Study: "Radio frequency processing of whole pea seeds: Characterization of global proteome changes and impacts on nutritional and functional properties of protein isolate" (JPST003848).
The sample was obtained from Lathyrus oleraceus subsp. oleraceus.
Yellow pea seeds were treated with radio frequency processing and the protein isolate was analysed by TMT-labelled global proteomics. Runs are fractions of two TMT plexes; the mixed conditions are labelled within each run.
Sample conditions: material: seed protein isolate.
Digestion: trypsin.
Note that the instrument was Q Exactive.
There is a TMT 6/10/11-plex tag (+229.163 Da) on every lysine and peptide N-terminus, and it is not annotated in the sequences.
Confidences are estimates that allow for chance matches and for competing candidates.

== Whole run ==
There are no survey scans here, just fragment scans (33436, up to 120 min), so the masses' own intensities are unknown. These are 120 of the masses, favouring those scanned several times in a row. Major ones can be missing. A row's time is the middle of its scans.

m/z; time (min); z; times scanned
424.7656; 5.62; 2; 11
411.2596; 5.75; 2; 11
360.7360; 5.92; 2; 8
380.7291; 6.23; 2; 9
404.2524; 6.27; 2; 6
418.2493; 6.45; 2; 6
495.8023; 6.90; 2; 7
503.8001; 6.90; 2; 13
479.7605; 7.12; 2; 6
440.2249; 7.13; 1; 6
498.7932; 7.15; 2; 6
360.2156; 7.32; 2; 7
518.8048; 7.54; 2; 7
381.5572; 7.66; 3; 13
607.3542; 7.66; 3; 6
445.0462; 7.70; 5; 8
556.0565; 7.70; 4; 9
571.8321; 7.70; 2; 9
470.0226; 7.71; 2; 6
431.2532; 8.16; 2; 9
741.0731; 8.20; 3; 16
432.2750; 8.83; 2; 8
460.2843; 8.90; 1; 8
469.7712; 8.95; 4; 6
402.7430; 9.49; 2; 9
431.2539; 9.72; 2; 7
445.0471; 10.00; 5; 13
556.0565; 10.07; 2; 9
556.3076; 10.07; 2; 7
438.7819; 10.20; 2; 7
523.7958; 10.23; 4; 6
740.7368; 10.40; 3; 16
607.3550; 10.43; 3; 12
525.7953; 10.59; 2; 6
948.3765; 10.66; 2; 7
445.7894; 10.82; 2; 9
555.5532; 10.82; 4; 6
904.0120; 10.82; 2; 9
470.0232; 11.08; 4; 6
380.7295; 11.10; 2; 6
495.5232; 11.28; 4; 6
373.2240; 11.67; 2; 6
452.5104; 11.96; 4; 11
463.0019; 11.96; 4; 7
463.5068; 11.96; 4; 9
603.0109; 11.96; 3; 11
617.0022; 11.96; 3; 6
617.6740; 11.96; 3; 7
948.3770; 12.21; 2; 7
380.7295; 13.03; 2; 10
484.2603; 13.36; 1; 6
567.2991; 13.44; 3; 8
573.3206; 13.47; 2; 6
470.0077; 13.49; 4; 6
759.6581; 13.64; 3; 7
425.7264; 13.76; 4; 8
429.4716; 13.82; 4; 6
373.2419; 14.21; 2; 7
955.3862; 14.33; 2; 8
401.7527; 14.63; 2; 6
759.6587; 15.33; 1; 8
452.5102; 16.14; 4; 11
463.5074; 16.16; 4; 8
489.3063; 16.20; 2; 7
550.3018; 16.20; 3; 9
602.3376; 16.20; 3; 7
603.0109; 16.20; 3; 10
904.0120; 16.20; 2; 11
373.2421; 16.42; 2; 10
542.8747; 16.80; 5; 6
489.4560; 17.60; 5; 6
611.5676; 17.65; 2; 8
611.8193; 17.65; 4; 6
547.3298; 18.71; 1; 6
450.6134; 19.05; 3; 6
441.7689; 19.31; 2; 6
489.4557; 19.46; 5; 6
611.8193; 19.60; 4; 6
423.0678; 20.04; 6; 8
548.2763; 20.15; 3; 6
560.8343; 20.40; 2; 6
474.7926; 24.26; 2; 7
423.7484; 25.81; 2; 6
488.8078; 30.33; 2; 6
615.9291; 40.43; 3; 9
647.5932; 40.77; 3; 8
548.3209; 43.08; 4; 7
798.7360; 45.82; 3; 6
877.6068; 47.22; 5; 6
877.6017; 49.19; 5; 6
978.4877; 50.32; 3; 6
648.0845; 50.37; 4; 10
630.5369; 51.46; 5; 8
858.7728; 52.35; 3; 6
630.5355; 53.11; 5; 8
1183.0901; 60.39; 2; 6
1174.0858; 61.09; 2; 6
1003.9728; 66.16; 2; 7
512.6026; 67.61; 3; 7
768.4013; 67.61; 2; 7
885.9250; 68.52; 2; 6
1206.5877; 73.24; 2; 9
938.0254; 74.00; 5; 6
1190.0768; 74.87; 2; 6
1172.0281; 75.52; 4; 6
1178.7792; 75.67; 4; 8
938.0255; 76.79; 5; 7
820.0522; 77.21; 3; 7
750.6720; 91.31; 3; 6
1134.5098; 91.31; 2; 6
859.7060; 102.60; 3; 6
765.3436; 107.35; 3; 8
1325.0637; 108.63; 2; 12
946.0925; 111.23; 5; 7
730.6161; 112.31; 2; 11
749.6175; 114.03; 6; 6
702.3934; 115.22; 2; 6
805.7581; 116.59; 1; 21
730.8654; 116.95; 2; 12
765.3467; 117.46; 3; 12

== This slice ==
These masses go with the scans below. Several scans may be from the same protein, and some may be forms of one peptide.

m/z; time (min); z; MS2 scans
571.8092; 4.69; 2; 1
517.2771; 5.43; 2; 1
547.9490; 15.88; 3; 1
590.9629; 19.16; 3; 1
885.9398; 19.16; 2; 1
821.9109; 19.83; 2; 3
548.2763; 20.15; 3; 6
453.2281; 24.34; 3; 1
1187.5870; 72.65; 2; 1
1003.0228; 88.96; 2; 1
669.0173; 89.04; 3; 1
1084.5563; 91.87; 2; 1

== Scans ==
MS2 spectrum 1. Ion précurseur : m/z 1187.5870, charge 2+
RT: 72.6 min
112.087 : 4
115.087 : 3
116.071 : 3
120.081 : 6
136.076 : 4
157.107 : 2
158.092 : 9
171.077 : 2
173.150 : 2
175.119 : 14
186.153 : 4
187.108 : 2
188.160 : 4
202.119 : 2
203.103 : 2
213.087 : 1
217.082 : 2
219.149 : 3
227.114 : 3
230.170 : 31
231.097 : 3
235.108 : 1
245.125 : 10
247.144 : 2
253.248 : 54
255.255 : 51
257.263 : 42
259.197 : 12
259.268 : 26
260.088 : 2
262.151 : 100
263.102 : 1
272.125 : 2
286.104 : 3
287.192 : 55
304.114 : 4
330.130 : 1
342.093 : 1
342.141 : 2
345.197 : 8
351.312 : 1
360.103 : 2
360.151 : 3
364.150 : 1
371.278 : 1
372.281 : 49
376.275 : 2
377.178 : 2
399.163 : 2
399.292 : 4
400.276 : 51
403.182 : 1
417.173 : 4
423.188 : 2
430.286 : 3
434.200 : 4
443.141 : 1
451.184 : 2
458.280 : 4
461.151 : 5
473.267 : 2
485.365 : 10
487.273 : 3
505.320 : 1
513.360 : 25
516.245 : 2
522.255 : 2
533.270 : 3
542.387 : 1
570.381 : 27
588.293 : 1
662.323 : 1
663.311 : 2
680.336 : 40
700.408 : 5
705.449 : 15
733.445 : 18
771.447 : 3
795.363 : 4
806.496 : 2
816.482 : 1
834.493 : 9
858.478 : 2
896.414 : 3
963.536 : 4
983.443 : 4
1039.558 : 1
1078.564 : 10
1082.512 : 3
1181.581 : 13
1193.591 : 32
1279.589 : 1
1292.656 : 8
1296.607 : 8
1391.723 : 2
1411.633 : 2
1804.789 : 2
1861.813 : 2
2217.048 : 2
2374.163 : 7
First choice: GILGYTEDDVVSTDFVGDSR
Confidence: 0.99
Next best: none found
Protein: Glyceraldehyde-3-phosphate dehydrogenase (KIW84_052836, A0A9D4WR48)
Ions assigned:
112.087: Imm-R-NH3
120.081: Imm-F
136.076: Imm-Y
157.107: y1-H2O
158.092: y1-NH3
175.119: y1
187.108: int VS
203.103: int TE-CO
213.087: int TE-H2O
217.082: int TD
219.149: int FV-CO
230.170: cleaved tag
231.097: int TE
235.108: int DF-CO
245.125: y2-NH3
247.144: int FV
259.197: a1
260.088: int GDS
262.151: y2
263.102: int DF
272.125: int VGD
286.104: int STD-H2O
287.192: b1
304.114: int STD
330.130: int DDV
342.093: int EDD-H2O
360.103: int EDD
360.151: y3-NH3
364.150: int TDF
372.281: a2
377.178: y3
400.276: b2
403.182: int VSTD
417.173: y4-NH3
434.200: y4
451.184: int GYTE
461.151: int TEDD
485.365: a3
513.360: b3
516.245: y5-NH3
533.270: y5
542.387: a4
570.381: b4
662.323: y6-H2O
663.311: y6-NH3
680.336: y6
705.449: a5
733.445: b5
795.363: y7
806.496: a6
816.482: b6-H2O
834.493: b6
896.414: y8
963.536: b7
983.443: y9
1078.564: b8
1082.512: y10
1181.581: y11
1193.591: b9
1279.589: y12-NH3
1292.656: b10
1296.607: y12
1391.723: b11
1411.633: y13
1804.789: y16
1861.813: y17
2374.163: p

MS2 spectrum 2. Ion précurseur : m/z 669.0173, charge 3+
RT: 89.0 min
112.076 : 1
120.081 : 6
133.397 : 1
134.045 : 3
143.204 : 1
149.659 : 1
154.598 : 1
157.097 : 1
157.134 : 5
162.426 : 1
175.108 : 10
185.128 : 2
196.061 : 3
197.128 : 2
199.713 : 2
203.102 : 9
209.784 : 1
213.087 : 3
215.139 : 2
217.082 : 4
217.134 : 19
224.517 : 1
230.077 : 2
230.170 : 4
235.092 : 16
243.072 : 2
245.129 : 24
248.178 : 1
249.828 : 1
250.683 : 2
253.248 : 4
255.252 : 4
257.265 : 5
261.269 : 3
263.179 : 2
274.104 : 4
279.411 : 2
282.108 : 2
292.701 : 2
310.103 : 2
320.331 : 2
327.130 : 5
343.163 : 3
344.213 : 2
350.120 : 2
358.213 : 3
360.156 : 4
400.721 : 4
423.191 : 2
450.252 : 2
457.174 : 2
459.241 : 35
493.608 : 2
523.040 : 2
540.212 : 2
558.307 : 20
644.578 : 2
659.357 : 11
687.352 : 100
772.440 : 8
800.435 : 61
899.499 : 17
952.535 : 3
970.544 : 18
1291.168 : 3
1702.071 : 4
First choice: NDVELVAINDPFITTD
Confidence: 0.99
Next best: none found
Protein: Glyceraldehyde-3-phosphate dehydrogenase (KIW84_052836, A0A9D4WR48)
Ions assigned:
120.081: Imm-F
134.045: y1
157.134: int AI-CO
175.108: int TT-CO
185.128: int AI
197.128: int IT-H2O
203.102: int TT
213.087: int DP
215.139: int IT
217.082: y2-H2O
217.134: int PF-CO
230.077: int ND
230.170: cleaved tag
235.092: y2
245.129: int PF
327.130: int NDP
343.163: int IND
344.213: b1
358.213: int PFI
360.156: int DPF
459.241: b2
558.307: b3
659.357: a4
687.352: b4
772.440: a5
800.435: b5
899.499: b6
952.535: b7-H2O
970.544: b7

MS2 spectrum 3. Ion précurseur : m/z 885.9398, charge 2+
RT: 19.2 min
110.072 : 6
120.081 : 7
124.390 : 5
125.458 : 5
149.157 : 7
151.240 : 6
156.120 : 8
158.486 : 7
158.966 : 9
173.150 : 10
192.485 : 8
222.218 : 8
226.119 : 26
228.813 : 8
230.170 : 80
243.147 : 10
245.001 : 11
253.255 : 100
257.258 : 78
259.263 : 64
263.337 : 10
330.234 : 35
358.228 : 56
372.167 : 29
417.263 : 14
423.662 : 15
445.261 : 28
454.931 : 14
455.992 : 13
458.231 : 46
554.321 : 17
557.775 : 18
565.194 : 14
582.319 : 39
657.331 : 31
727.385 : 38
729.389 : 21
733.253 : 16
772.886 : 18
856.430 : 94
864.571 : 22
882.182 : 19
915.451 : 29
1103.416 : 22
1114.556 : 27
First choice: QSHFADAQPQQRE
Confidence: 0.99
Next best: none found
Protein: Vicilin (P13918)
Ions assigned:
110.072: Imm-H
120.081: Imm-F
226.119: int QP
230.170: cleaved tag
330.234: a1
358.228: b1
372.167: int SHF
417.263: a2
445.261: b2
458.231: b6++
554.321: a3
557.775: b8++
582.319: b3
657.331: y5
729.389: b4
856.430: y7
915.451: b6
1114.556: b8

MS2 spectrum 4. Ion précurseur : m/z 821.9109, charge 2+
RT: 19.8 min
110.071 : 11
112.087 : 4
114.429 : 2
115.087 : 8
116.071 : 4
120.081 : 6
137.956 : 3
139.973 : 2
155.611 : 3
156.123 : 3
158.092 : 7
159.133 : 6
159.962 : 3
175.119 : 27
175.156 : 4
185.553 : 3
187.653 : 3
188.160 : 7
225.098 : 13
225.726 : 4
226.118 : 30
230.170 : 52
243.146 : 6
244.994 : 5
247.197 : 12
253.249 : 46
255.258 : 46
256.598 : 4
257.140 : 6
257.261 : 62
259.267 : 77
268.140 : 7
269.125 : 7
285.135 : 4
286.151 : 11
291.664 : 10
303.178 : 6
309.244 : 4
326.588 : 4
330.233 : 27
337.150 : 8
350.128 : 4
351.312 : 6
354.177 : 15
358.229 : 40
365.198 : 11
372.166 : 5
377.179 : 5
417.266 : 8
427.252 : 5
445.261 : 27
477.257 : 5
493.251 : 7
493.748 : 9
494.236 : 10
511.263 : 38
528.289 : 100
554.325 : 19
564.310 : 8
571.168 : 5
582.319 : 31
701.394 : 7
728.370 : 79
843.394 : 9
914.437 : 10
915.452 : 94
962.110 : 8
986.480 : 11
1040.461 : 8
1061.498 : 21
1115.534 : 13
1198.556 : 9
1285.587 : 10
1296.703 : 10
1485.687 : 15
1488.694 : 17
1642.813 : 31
Relative to scan 3, this peptide measures about 128.06 Da lighter. The peaks in common include scan 3's b1, b2, b3 and b6. Moved by the same mass, divided by the ion's charge: scan 3's b8 to 986.480 (b7 here), b8++ to 493.748 (b7++ here), y7 to 728.370 (y6 here).
First choice: QSHFADAQ[Deamidated]PQQR
Confidence: 0.99
Next best: none found
Protein: Vicilin (P13918)
Ions assigned:
110.071: Imm-H
112.087: Imm-R-NH3
120.081: Imm-F
158.092: y1-NH3
175.119: y1
225.098: int SH
226.118: int PQ
230.170: cleaved tag
257.140: int HF-CO
285.135: int HF
286.151: y2-NH3
303.178: y2
330.233: a1
354.177: int PQQ
358.229: b1
372.166: int SHF
417.266: a2
427.252: b2-H2O
445.261: b2
493.748: b7++
511.263: y4-NH3
528.289: y4
554.325: a3
564.310: b3-H2O
582.319: b3
728.370: y6
843.394: y7
914.437: y8
915.452: b6
986.480: b7
1061.498: y9
1115.534: b8
1198.556: y10
1285.587: y11
1642.813: p

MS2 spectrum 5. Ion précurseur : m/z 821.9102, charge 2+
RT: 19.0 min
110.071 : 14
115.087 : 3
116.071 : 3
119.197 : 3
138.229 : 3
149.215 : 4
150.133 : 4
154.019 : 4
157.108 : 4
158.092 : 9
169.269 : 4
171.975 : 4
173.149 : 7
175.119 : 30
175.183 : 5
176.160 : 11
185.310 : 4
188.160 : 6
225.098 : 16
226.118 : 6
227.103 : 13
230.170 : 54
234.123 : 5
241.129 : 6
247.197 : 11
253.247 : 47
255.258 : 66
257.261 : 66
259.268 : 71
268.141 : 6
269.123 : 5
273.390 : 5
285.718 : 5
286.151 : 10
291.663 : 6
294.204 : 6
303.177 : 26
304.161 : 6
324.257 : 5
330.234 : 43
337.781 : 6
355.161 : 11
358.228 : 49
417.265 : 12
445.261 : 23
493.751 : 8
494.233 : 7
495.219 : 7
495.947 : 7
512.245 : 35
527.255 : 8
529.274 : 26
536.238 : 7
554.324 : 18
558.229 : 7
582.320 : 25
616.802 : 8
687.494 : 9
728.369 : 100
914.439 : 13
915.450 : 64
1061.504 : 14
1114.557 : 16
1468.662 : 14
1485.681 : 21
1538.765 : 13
Same precursor as scan 4. A modification may sit on another residue here, which would move the fragments between the two sites. Shared peaks include that scan's b3, b6, b7++, y1, y2, y6, y8 and y9.
First choice: QSHFADAQPQ[Deamidated]QR
Confidence: 0.80
Next best: QSHFADAQPQQ[Deamidated]R (0.20)
Protein: Vicilin (P13918)
Ions assigned (best match):
110.071: Imm-H
157.108: y1-H2O
158.092: y1-NH3
175.119: y1
225.098: int SH
226.118: int QP
227.103: int PQ[Deamidated]
230.170: cleaved tag
286.151: y2-NH3
303.177: y2
330.234: a1
355.161: int QPQ[Deamidated]
358.228: b1
417.265: a2
445.261: b2
493.751: b7++
512.245: y4-NH3
529.274: y4
554.324: a3
582.320: b3
728.369: y6
914.439: y8
915.450: b6
1061.504: y9
1114.557: b8

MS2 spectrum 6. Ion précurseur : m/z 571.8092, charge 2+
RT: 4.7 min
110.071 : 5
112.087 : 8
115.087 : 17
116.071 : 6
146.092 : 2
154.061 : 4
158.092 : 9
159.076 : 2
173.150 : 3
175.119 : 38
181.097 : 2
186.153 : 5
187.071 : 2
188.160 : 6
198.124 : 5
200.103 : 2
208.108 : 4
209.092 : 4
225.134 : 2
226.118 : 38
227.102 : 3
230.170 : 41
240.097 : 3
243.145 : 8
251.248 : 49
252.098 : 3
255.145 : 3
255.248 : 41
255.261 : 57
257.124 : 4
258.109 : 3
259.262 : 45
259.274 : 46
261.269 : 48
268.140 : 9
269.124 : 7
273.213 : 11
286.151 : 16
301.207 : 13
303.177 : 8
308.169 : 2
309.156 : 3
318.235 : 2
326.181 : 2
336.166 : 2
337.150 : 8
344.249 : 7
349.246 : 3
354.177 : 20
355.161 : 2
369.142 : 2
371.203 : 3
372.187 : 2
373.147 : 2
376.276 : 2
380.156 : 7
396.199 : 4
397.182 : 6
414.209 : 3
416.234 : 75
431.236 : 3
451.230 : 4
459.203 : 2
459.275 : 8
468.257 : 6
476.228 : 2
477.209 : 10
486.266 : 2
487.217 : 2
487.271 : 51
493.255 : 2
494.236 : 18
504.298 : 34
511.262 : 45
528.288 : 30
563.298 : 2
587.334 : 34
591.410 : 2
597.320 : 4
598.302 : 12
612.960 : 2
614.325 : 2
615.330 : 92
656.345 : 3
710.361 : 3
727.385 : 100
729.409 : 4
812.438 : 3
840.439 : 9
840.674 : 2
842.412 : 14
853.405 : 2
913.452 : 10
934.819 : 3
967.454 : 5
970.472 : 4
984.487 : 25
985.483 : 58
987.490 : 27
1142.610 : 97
Against scan 4, the neutral mass is about 500.20 Da lighter. Recurring here: that scan's y1, y2 and y4. Moved by the same mass: that scan's b8 to 615.330 (b4 here).
First choice: ADAQPQQR
Confidence: 0.99
Next best: none found
Protein: Vicilin (P13918)
Ions assigned:
112.087: Imm-R-NH3
158.092: y1-NH3
175.119: y1
230.170: cleaved tag
273.213: a1
286.151: y2-NH3
301.207: b1
303.177: y2
354.177: int QPQ
414.209: y3-NH3
416.234: b2
431.236: y3
459.275: a3
487.271: b3
511.262: y4-NH3
528.288: y4
563.298: p-NH3++
587.334: a4
597.320: b4-H2O
598.302: b4-NH3
615.330: b4
656.345: y5
710.361: y6-NH3
727.385: y6
840.439: b6
842.412: y7
1142.610: p

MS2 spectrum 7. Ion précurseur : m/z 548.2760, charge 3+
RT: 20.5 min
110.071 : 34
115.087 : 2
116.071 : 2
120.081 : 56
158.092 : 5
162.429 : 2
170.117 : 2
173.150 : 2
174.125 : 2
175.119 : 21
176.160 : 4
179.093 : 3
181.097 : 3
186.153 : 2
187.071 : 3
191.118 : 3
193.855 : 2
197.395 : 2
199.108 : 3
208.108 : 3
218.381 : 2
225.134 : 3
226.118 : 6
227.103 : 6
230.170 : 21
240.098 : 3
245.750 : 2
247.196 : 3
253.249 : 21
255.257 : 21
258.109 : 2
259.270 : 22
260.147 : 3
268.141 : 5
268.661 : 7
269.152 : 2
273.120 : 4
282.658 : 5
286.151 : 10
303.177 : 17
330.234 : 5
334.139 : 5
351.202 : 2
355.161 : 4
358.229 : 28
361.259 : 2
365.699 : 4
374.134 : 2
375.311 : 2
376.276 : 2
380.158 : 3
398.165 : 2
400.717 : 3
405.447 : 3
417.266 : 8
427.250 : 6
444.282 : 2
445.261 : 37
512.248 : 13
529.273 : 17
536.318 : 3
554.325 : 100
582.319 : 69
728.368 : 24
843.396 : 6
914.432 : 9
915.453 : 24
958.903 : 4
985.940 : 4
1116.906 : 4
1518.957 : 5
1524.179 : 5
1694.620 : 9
The same neutral mass as scan 4, at another charge. A modification may sit on another residue here, which would move the fragments between the two sites. Shared peaks include that scan's b2, b3, b6, y1, y2, y6, y7 and y8.
First choice: QSHFADAQPQ[Deamidated]QR
Confidence: 0.95
Next best: none found
Protein: Vicilin (P13918)
Ions assigned:
110.071: Imm-H
120.081: Imm-F
158.092: y1-NH3
175.119: y1
187.071: int AD
199.108: int PQ[Deamidated]-CO
226.118: int QP
227.103: int PQ[Deamidated]
230.170: cleaved tag
258.109: int Q[Deamidated]Q
282.658: b3-H2O++
286.151: y2-NH3
303.177: y2
330.234: a1
334.139: int FAD
355.161: int QPQ[Deamidated]
358.229: b1
400.717: b5++
417.266: a2
427.250: b2-H2O
445.261: b2
512.248: y4-NH3
529.273: y4
554.325: a3
582.319: b3
728.368: y6
843.396: y7
914.432: y8
915.453: b6

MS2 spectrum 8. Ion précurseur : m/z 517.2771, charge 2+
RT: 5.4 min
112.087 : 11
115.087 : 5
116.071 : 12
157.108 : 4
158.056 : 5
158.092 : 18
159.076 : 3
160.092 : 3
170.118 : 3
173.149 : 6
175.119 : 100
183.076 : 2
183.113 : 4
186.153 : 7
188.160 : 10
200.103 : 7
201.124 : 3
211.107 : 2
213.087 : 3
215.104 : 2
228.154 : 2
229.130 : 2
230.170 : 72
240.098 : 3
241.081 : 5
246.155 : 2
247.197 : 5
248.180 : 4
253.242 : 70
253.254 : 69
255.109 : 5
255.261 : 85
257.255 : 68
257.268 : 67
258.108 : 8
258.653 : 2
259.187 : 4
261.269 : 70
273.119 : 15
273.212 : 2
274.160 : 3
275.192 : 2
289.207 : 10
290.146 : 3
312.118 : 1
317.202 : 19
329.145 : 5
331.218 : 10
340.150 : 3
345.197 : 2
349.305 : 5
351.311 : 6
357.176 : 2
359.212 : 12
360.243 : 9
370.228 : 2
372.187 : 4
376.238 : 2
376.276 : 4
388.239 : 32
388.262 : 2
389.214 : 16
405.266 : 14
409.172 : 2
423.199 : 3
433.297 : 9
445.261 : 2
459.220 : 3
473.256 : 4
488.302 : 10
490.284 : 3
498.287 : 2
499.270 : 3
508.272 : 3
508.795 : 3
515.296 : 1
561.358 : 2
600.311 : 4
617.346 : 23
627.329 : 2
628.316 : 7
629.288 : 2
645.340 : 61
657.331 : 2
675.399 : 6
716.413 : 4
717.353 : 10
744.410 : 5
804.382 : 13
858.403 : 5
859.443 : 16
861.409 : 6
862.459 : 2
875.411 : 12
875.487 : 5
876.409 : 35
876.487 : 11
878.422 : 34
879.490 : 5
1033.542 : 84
First choice: SAQEVDR
Confidence: 0.95
Next best: none found
Protein: Vicilin (P13918)
Ions assigned:
112.087: Imm-R-NH3
157.108: y1-H2O
158.092: y1-NH3
175.119: y1
230.170: cleaved tag
273.119: y2-NH3
289.207: a1
290.146: y2
317.202: b1
329.145: int AQE
357.176: int QEV
360.243: a2
370.228: b2-H2O
372.187: y3-NH3
388.239: b2
389.214: y3
488.302: a3
498.287: b3-H2O
499.270: b3-NH3
508.272: p-H2O++
617.346: a4
627.329: b4-H2O
628.316: b4-NH3
629.288: y5-NH3
645.340: b4
716.413: a5
717.353: y6
744.410: b5
859.443: b6
1033.542: p

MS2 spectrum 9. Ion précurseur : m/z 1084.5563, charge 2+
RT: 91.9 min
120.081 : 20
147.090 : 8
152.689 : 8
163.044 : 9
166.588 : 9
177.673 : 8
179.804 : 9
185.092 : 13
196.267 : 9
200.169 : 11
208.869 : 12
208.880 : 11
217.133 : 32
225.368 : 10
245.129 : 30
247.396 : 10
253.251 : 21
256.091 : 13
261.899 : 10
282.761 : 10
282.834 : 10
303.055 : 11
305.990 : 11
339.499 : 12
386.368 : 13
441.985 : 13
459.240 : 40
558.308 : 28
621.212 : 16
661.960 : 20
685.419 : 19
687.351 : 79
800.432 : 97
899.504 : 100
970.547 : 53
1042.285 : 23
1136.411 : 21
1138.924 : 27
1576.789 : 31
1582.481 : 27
Relative to scan 2, the neutral mass is about 163.07 Da heavier. Shared peaks include that scan's b2, b3, b4, b5, b6 and b7.
First choice: NDVELVAINDPFITTDY
Confidence: 0.65
Next best: other (0.35)
Protein: Glyceraldehyde-3-phosphate dehydrogenase (KIW84_052836, A0A9D4WR48), if the peptide is right
Ions assigned:
120.081: Imm-F
217.133: int PF-CO
245.129: int PF
459.240: b2
558.308: b3
687.351: b4
800.432: b5
899.504: b6
970.547: b7

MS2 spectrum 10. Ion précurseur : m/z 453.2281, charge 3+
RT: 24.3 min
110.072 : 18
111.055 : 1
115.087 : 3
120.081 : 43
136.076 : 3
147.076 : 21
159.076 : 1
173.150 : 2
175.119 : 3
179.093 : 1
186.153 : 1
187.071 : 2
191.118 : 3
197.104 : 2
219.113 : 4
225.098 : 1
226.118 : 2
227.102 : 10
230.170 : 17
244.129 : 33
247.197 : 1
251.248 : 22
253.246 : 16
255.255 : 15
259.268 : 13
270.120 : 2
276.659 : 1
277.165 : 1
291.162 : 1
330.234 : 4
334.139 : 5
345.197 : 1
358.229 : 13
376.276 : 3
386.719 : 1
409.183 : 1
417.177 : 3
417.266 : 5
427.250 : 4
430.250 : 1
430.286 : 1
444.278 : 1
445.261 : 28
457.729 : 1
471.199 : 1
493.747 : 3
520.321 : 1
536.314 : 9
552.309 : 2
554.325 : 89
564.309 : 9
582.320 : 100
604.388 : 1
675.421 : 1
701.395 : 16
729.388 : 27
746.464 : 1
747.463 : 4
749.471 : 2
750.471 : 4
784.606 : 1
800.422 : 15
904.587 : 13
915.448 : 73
Relative to scan 3, this peptide measures about 413.20 Da lighter. The peaks in common include that scan's b1, b2, b3, b4 and b6. Shifted by that mass: that scan's y5 to 244.129 (y2 here).
First choice: QSHFADAQPQ
Confidence: 0.99
Next best: none found
Protein: Vicilin (P13918)
Ions assigned:
110.072: Imm-H
120.081: Imm-F
147.076: y1
159.076: int AD-CO
187.071: int AD
191.118: int FA-CO
197.104: int SH-CO
219.113: int FA
225.098: int SH
226.118: y2-H2O
227.102: y2-NH3
230.170: cleaved tag
244.129: y2
330.234: a1
334.139: int FAD
358.229: b1
417.266: a2
427.250: b2-H2O
445.261: b2
471.199: int HFAD
493.747: b7++
554.325: a3
564.309: b3-H2O
582.320: b3
701.395: a4
729.388: b4
800.422: b5
915.448: b6

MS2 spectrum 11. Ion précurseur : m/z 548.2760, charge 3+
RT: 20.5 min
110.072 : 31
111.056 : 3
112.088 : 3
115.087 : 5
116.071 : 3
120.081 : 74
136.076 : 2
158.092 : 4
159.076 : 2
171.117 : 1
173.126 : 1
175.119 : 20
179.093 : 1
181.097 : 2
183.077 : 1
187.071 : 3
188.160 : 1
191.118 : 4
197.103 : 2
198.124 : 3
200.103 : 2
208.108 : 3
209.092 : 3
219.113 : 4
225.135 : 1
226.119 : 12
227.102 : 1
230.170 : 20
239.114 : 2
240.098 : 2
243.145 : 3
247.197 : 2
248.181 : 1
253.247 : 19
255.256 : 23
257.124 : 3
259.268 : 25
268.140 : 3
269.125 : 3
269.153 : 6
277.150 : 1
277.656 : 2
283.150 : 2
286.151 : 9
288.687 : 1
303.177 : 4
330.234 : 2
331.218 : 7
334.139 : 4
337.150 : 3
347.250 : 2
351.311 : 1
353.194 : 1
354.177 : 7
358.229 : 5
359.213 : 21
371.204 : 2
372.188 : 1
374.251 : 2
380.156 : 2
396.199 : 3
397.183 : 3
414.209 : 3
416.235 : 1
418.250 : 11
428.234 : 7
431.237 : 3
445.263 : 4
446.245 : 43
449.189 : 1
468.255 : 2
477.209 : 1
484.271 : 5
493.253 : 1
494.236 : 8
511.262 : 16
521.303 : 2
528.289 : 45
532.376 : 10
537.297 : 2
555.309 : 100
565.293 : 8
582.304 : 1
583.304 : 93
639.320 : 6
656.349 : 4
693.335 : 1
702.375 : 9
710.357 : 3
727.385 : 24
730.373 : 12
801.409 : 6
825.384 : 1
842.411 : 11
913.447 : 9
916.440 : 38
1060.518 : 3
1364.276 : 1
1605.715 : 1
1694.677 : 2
The same neutral mass as scan 4, at another charge. A modification may sit on another residue here, which would move the fragments between the two sites. The peaks in common include that scan's y1, y2 and y4.
First choice: Q[Deamidated]SHFADAQPQQR
Confidence: 0.95
Next best: none found
Protein: Vicilin (P13918)
Ions assigned:
110.072: Imm-H
112.088: Imm-R-NH3
120.081: Imm-F
158.092: y1-NH3
159.076: int AD-CO
175.119: y1
187.071: int AD
191.118: int FA-CO
198.124: int QP-CO
200.103: int AQ
219.113: int FA
226.119: int QP
230.170: cleaved tag
257.124: int QQ
283.150: b3-H2O++
286.151: y2-NH3
303.177: y2
331.218: a1
334.139: int FAD
354.177: y9+++
359.213: b1
414.209: y3-NH3
418.250: a2
428.234: b2-H2O
431.237: y3
446.245: b2
494.236: b7++
511.262: y4-NH3
528.289: y4
555.309: a3
565.293: b3-H2O
583.304: b3
639.320: y5-NH3
656.349: y5
702.375: a4
710.357: y6-NH3
727.385: y6
730.373: b4
801.409: b5
825.384: y7-NH3
842.411: y7
913.447: y8
916.440: b6
1060.518: y9

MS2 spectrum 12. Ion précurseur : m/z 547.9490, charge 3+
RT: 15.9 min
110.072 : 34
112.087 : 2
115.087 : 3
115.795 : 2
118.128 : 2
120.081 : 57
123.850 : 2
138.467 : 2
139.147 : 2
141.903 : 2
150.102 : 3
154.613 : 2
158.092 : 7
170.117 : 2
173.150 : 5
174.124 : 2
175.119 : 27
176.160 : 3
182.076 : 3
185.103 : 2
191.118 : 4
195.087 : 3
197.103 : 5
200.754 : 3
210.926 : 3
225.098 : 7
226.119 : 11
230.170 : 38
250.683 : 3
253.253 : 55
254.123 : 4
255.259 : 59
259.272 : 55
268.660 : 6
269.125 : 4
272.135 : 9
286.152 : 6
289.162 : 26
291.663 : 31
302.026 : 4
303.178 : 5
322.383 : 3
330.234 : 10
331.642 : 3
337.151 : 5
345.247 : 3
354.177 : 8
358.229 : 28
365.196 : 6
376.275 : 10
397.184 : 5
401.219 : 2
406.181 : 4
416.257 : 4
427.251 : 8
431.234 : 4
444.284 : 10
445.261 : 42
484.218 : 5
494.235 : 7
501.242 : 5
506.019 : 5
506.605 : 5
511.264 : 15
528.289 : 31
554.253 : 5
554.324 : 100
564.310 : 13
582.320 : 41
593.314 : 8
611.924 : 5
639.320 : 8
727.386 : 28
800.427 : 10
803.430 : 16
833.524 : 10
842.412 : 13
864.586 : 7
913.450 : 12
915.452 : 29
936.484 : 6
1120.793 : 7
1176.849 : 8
Compared with scan 7, the neutral mass is about 0.98 Da lighter. Shared peaks include that scan's b1, b2, b3, b6, y1 and y2. Shifted by that mass: that scan's y4 to 528.289, y6 to 727.386, y7 to 842.412, y8 to 913.450.
First choice: QSHFADAQPQQR
Confidence: 0.99
Next best: none found
Protein: Vicilin (P13918)
Ions assigned:
110.072: Imm-H
112.087: Imm-R-NH3
120.081: Imm-F
158.092: y1-NH3
175.119: y1
197.103: int SH-CO
225.098: int SH
226.119: int QP
230.170: cleaved tag
286.152: y2-NH3
291.663: b3++
303.178: y2
330.234: a1
354.177: y9+++
358.229: b1
365.196: b4++
427.251: b2-H2O
431.234: y3
445.261: b2
511.264: y4-NH3
528.289: y4
554.324: a3
564.310: b3-H2O
582.320: b3
639.320: y5-NH3
727.386: y6
800.427: b5
842.412: y7
913.450: y8
915.452: b6

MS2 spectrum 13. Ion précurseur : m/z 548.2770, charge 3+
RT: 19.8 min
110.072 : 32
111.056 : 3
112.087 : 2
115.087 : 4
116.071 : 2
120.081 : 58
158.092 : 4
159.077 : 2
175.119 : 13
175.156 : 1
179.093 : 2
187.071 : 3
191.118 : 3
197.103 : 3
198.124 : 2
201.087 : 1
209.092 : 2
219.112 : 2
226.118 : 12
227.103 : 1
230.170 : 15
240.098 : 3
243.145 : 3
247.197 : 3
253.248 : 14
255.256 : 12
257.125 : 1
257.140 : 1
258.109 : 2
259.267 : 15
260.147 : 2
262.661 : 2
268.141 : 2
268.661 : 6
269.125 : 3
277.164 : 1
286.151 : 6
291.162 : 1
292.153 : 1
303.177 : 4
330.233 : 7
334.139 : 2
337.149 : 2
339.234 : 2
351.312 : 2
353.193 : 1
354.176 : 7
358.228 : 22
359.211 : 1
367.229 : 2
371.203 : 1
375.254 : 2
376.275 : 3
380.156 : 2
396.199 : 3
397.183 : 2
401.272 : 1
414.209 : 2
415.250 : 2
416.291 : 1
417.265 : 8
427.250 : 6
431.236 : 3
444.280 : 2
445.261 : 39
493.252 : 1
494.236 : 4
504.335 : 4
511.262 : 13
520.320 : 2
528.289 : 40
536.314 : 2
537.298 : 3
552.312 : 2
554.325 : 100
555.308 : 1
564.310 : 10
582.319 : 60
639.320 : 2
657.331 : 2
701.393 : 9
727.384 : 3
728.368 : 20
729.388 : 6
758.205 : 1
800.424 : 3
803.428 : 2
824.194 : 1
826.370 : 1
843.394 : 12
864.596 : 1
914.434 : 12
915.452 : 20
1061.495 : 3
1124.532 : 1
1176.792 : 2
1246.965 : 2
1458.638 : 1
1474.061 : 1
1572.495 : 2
The same neutral mass as scan 4, in a different charge state and at about the same time. The peaks in common include scan 4's b6, y1, y2, y4, y6, y7, y8 and y9.
First choice: QSHFADAQ[Deamidated]PQQR
Confidence: 0.99
Next best: none found
Protein: Vicilin (P13918)
Ions assigned:
110.072: Imm-H
112.087: Imm-R-NH3
120.081: Imm-F
158.092: y1-NH3
159.077: int AD-CO
175.119: y1
187.071: int AD
191.118: int FA-CO
198.124: int PQ-CO
201.087: int AQ[Deamidated]
219.112: int FA
226.118: int PQ
227.103: int Q[Deamidated]P
230.170: cleaved tag
257.125: int QQ
258.109: int ADA
286.151: y2-NH3
303.177: y2
330.233: a1
334.139: int FAD
354.176: int PQQ
358.228: b1
414.209: y3-NH3
417.265: a2
427.250: b2-H2O
431.236: y3
445.261: b2
511.262: y4-NH3
528.289: y4
554.325: a3
564.310: b3-H2O
582.319: b3
657.331: y5
701.393: a4
728.368: y6
729.388: b4
800.424: b5
826.370: y7-NH3
843.394: y7
914.434: y8
915.452: b6
1061.495: y9

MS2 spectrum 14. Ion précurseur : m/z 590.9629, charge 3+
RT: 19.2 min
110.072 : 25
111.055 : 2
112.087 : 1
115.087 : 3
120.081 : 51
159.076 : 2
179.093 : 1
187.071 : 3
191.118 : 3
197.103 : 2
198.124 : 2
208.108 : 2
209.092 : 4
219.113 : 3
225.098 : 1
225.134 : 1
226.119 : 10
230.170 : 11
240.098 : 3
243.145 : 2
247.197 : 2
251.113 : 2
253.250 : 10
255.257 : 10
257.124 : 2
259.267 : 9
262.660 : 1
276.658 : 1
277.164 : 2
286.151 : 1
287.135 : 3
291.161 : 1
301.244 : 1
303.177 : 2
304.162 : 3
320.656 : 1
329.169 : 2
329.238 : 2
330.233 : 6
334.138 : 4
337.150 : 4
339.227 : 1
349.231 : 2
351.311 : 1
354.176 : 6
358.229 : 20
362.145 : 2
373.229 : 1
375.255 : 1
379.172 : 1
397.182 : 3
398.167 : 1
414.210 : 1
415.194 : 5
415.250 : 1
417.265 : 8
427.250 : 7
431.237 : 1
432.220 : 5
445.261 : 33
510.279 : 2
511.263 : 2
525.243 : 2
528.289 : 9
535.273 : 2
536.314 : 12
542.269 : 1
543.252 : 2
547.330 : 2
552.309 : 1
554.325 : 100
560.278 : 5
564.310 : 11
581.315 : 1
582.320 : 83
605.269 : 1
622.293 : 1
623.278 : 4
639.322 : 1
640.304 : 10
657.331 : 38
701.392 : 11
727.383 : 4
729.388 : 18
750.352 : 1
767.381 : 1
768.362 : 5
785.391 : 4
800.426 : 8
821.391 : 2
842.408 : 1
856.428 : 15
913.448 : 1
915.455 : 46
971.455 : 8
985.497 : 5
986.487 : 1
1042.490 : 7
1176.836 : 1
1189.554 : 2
The same neutral mass as scan 3, in a different charge state and at about the same time. Recurring here: that scan's b1, b2, b3, b4, b6, y5 and y7.
First choice: QSHFADAQPQQRE
Confidence: 0.99
Next best: none found
Protein: Vicilin (P13918)
Ions assigned:
110.072: Imm-H
112.087: Imm-R-NH3
120.081: Imm-F
159.076: int AD-CO
187.071: int AD
191.118: int FA-CO
197.103: int SH-CO
198.124: int QP-CO
219.113: int FA
225.098: int SH
226.119: int QP
230.170: cleaved tag
257.124: int QQ
286.151: y2-H2O
287.135: y2-NH3
304.162: y2
320.656: y5-NH3++
329.169: y5++
330.233: a1
334.138: int FAD
354.176: int QPQ
358.229: b1
414.210: y3-H2O
415.194: y3-NH3
417.265: a2
427.250: b2-H2O
432.220: y3
445.261: b2
510.279: int PQQR
542.269: y4-H2O
543.252: y4-NH3
554.325: a3
560.278: y4
564.310: b3-H2O
582.320: b3
639.322: y5-H2O
640.304: y5-NH3
657.331: y5
701.392: a4
729.388: b4
767.381: y6-H2O
768.362: y6-NH3
785.391: y6
800.426: b5
856.428: y7
915.455: b6
971.455: y8
986.487: b7
1042.490: y9
1189.554: y10

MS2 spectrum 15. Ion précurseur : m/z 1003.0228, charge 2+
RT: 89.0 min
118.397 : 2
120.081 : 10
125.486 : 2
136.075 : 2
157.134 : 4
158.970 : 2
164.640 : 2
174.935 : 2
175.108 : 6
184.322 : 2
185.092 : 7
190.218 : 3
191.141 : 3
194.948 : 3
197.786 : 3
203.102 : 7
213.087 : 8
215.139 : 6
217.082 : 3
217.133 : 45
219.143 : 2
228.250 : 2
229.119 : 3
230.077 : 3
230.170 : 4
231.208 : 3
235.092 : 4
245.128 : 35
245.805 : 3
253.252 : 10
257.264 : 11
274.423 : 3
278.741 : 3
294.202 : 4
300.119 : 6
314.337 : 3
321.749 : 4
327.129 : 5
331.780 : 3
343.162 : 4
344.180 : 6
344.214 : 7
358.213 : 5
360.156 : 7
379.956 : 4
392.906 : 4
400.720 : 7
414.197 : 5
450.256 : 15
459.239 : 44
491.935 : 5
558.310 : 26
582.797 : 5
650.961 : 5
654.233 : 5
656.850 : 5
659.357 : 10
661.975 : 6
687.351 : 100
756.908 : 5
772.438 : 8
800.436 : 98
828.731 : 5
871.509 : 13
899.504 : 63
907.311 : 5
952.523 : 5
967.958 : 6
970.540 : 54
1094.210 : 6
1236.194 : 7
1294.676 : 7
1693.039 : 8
Same neutral mass as scan 2, at another charge and at about the same time. Shared peaks include that scan's b1, b2, b3, b4, b5, b6, b7 and y2.
First choice: NDVELVAINDPFITTD
Confidence: 0.99
Next best: none found
Protein: Glyceraldehyde-3-phosphate dehydrogenase (KIW84_052836, A0A9D4WR48)
Ions assigned:
120.081: Imm-F
175.108: int TT-CO
185.092: int DP-CO
203.102: int TT
213.087: int DP
215.139: int IT
217.082: y2-H2O
217.133: int PF-CO
229.119: int VE
230.077: int ND
230.170: cleaved tag
235.092: y2
245.128: int PF
327.129: int NDP
343.162: int IND
344.214: b1
358.213: int PFI
360.156: int DPF
414.197: int AIND
459.239: b2
558.310: b3
659.357: a4
687.351: b4
772.438: a5
800.436: b5
871.509: a6
899.504: b6
952.523: b7-H2O
970.540: b7
1294.676: b10-H2O

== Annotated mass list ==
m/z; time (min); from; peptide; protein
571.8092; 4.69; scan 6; ADAQPQQR; Vicilin (P13918)
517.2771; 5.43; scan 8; SAQEVDR; Vicilin (P13918)
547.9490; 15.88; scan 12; QSHFADAQPQQR; Vicilin (P13918)
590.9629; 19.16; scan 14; QSHFADAQPQQRE; Vicilin (P13918)
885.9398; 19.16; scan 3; QSHFADAQPQQRE; Vicilin (P13918)
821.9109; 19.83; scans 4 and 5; QSHFADAQ[Deamidated]PQQR; Vicilin (P13918)
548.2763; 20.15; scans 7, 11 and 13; QSHFADAQ[Deamidated]PQQR; Vicilin (P13918)
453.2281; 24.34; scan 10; QSHFADAQPQ; Vicilin (P13918)
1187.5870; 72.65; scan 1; GILGYTEDDVVSTDFVGDSR; Glyceraldehyde-3-phosphate dehydrogenase (A0A9D4WR48)
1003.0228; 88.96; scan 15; NDVELVAINDPFITTD; Glyceraldehyde-3-phosphate dehydrogenase (A0A9D4WR48)
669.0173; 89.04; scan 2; NDVELVAINDPFITTD; Glyceraldehyde-3-phosphate dehydrogenase (A0A9D4WR48)
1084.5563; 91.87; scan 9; NDVELVAINDPFITTDY (uncertain); Glyceraldehyde-3-phosphate dehydrogenase (A0A9D4WR48), if the peptide is right

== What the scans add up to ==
- Scans 1, 2 and 15: 2 peptides of Glyceraldehyde-3-phosphate dehydrogenase (KIW84_052836, A0A9D4WR48). These scans cover residues 29-44 and 277-296 of its 340 residues. Scan 9 may belong here too.
- Scans 3, 4, 5, 6, 7, 8, 10, 11, 12, 13 and 14: 5 peptides of Vicilin (P13918). These scans cover residues 421-427 and 434-446 of its 459 residues.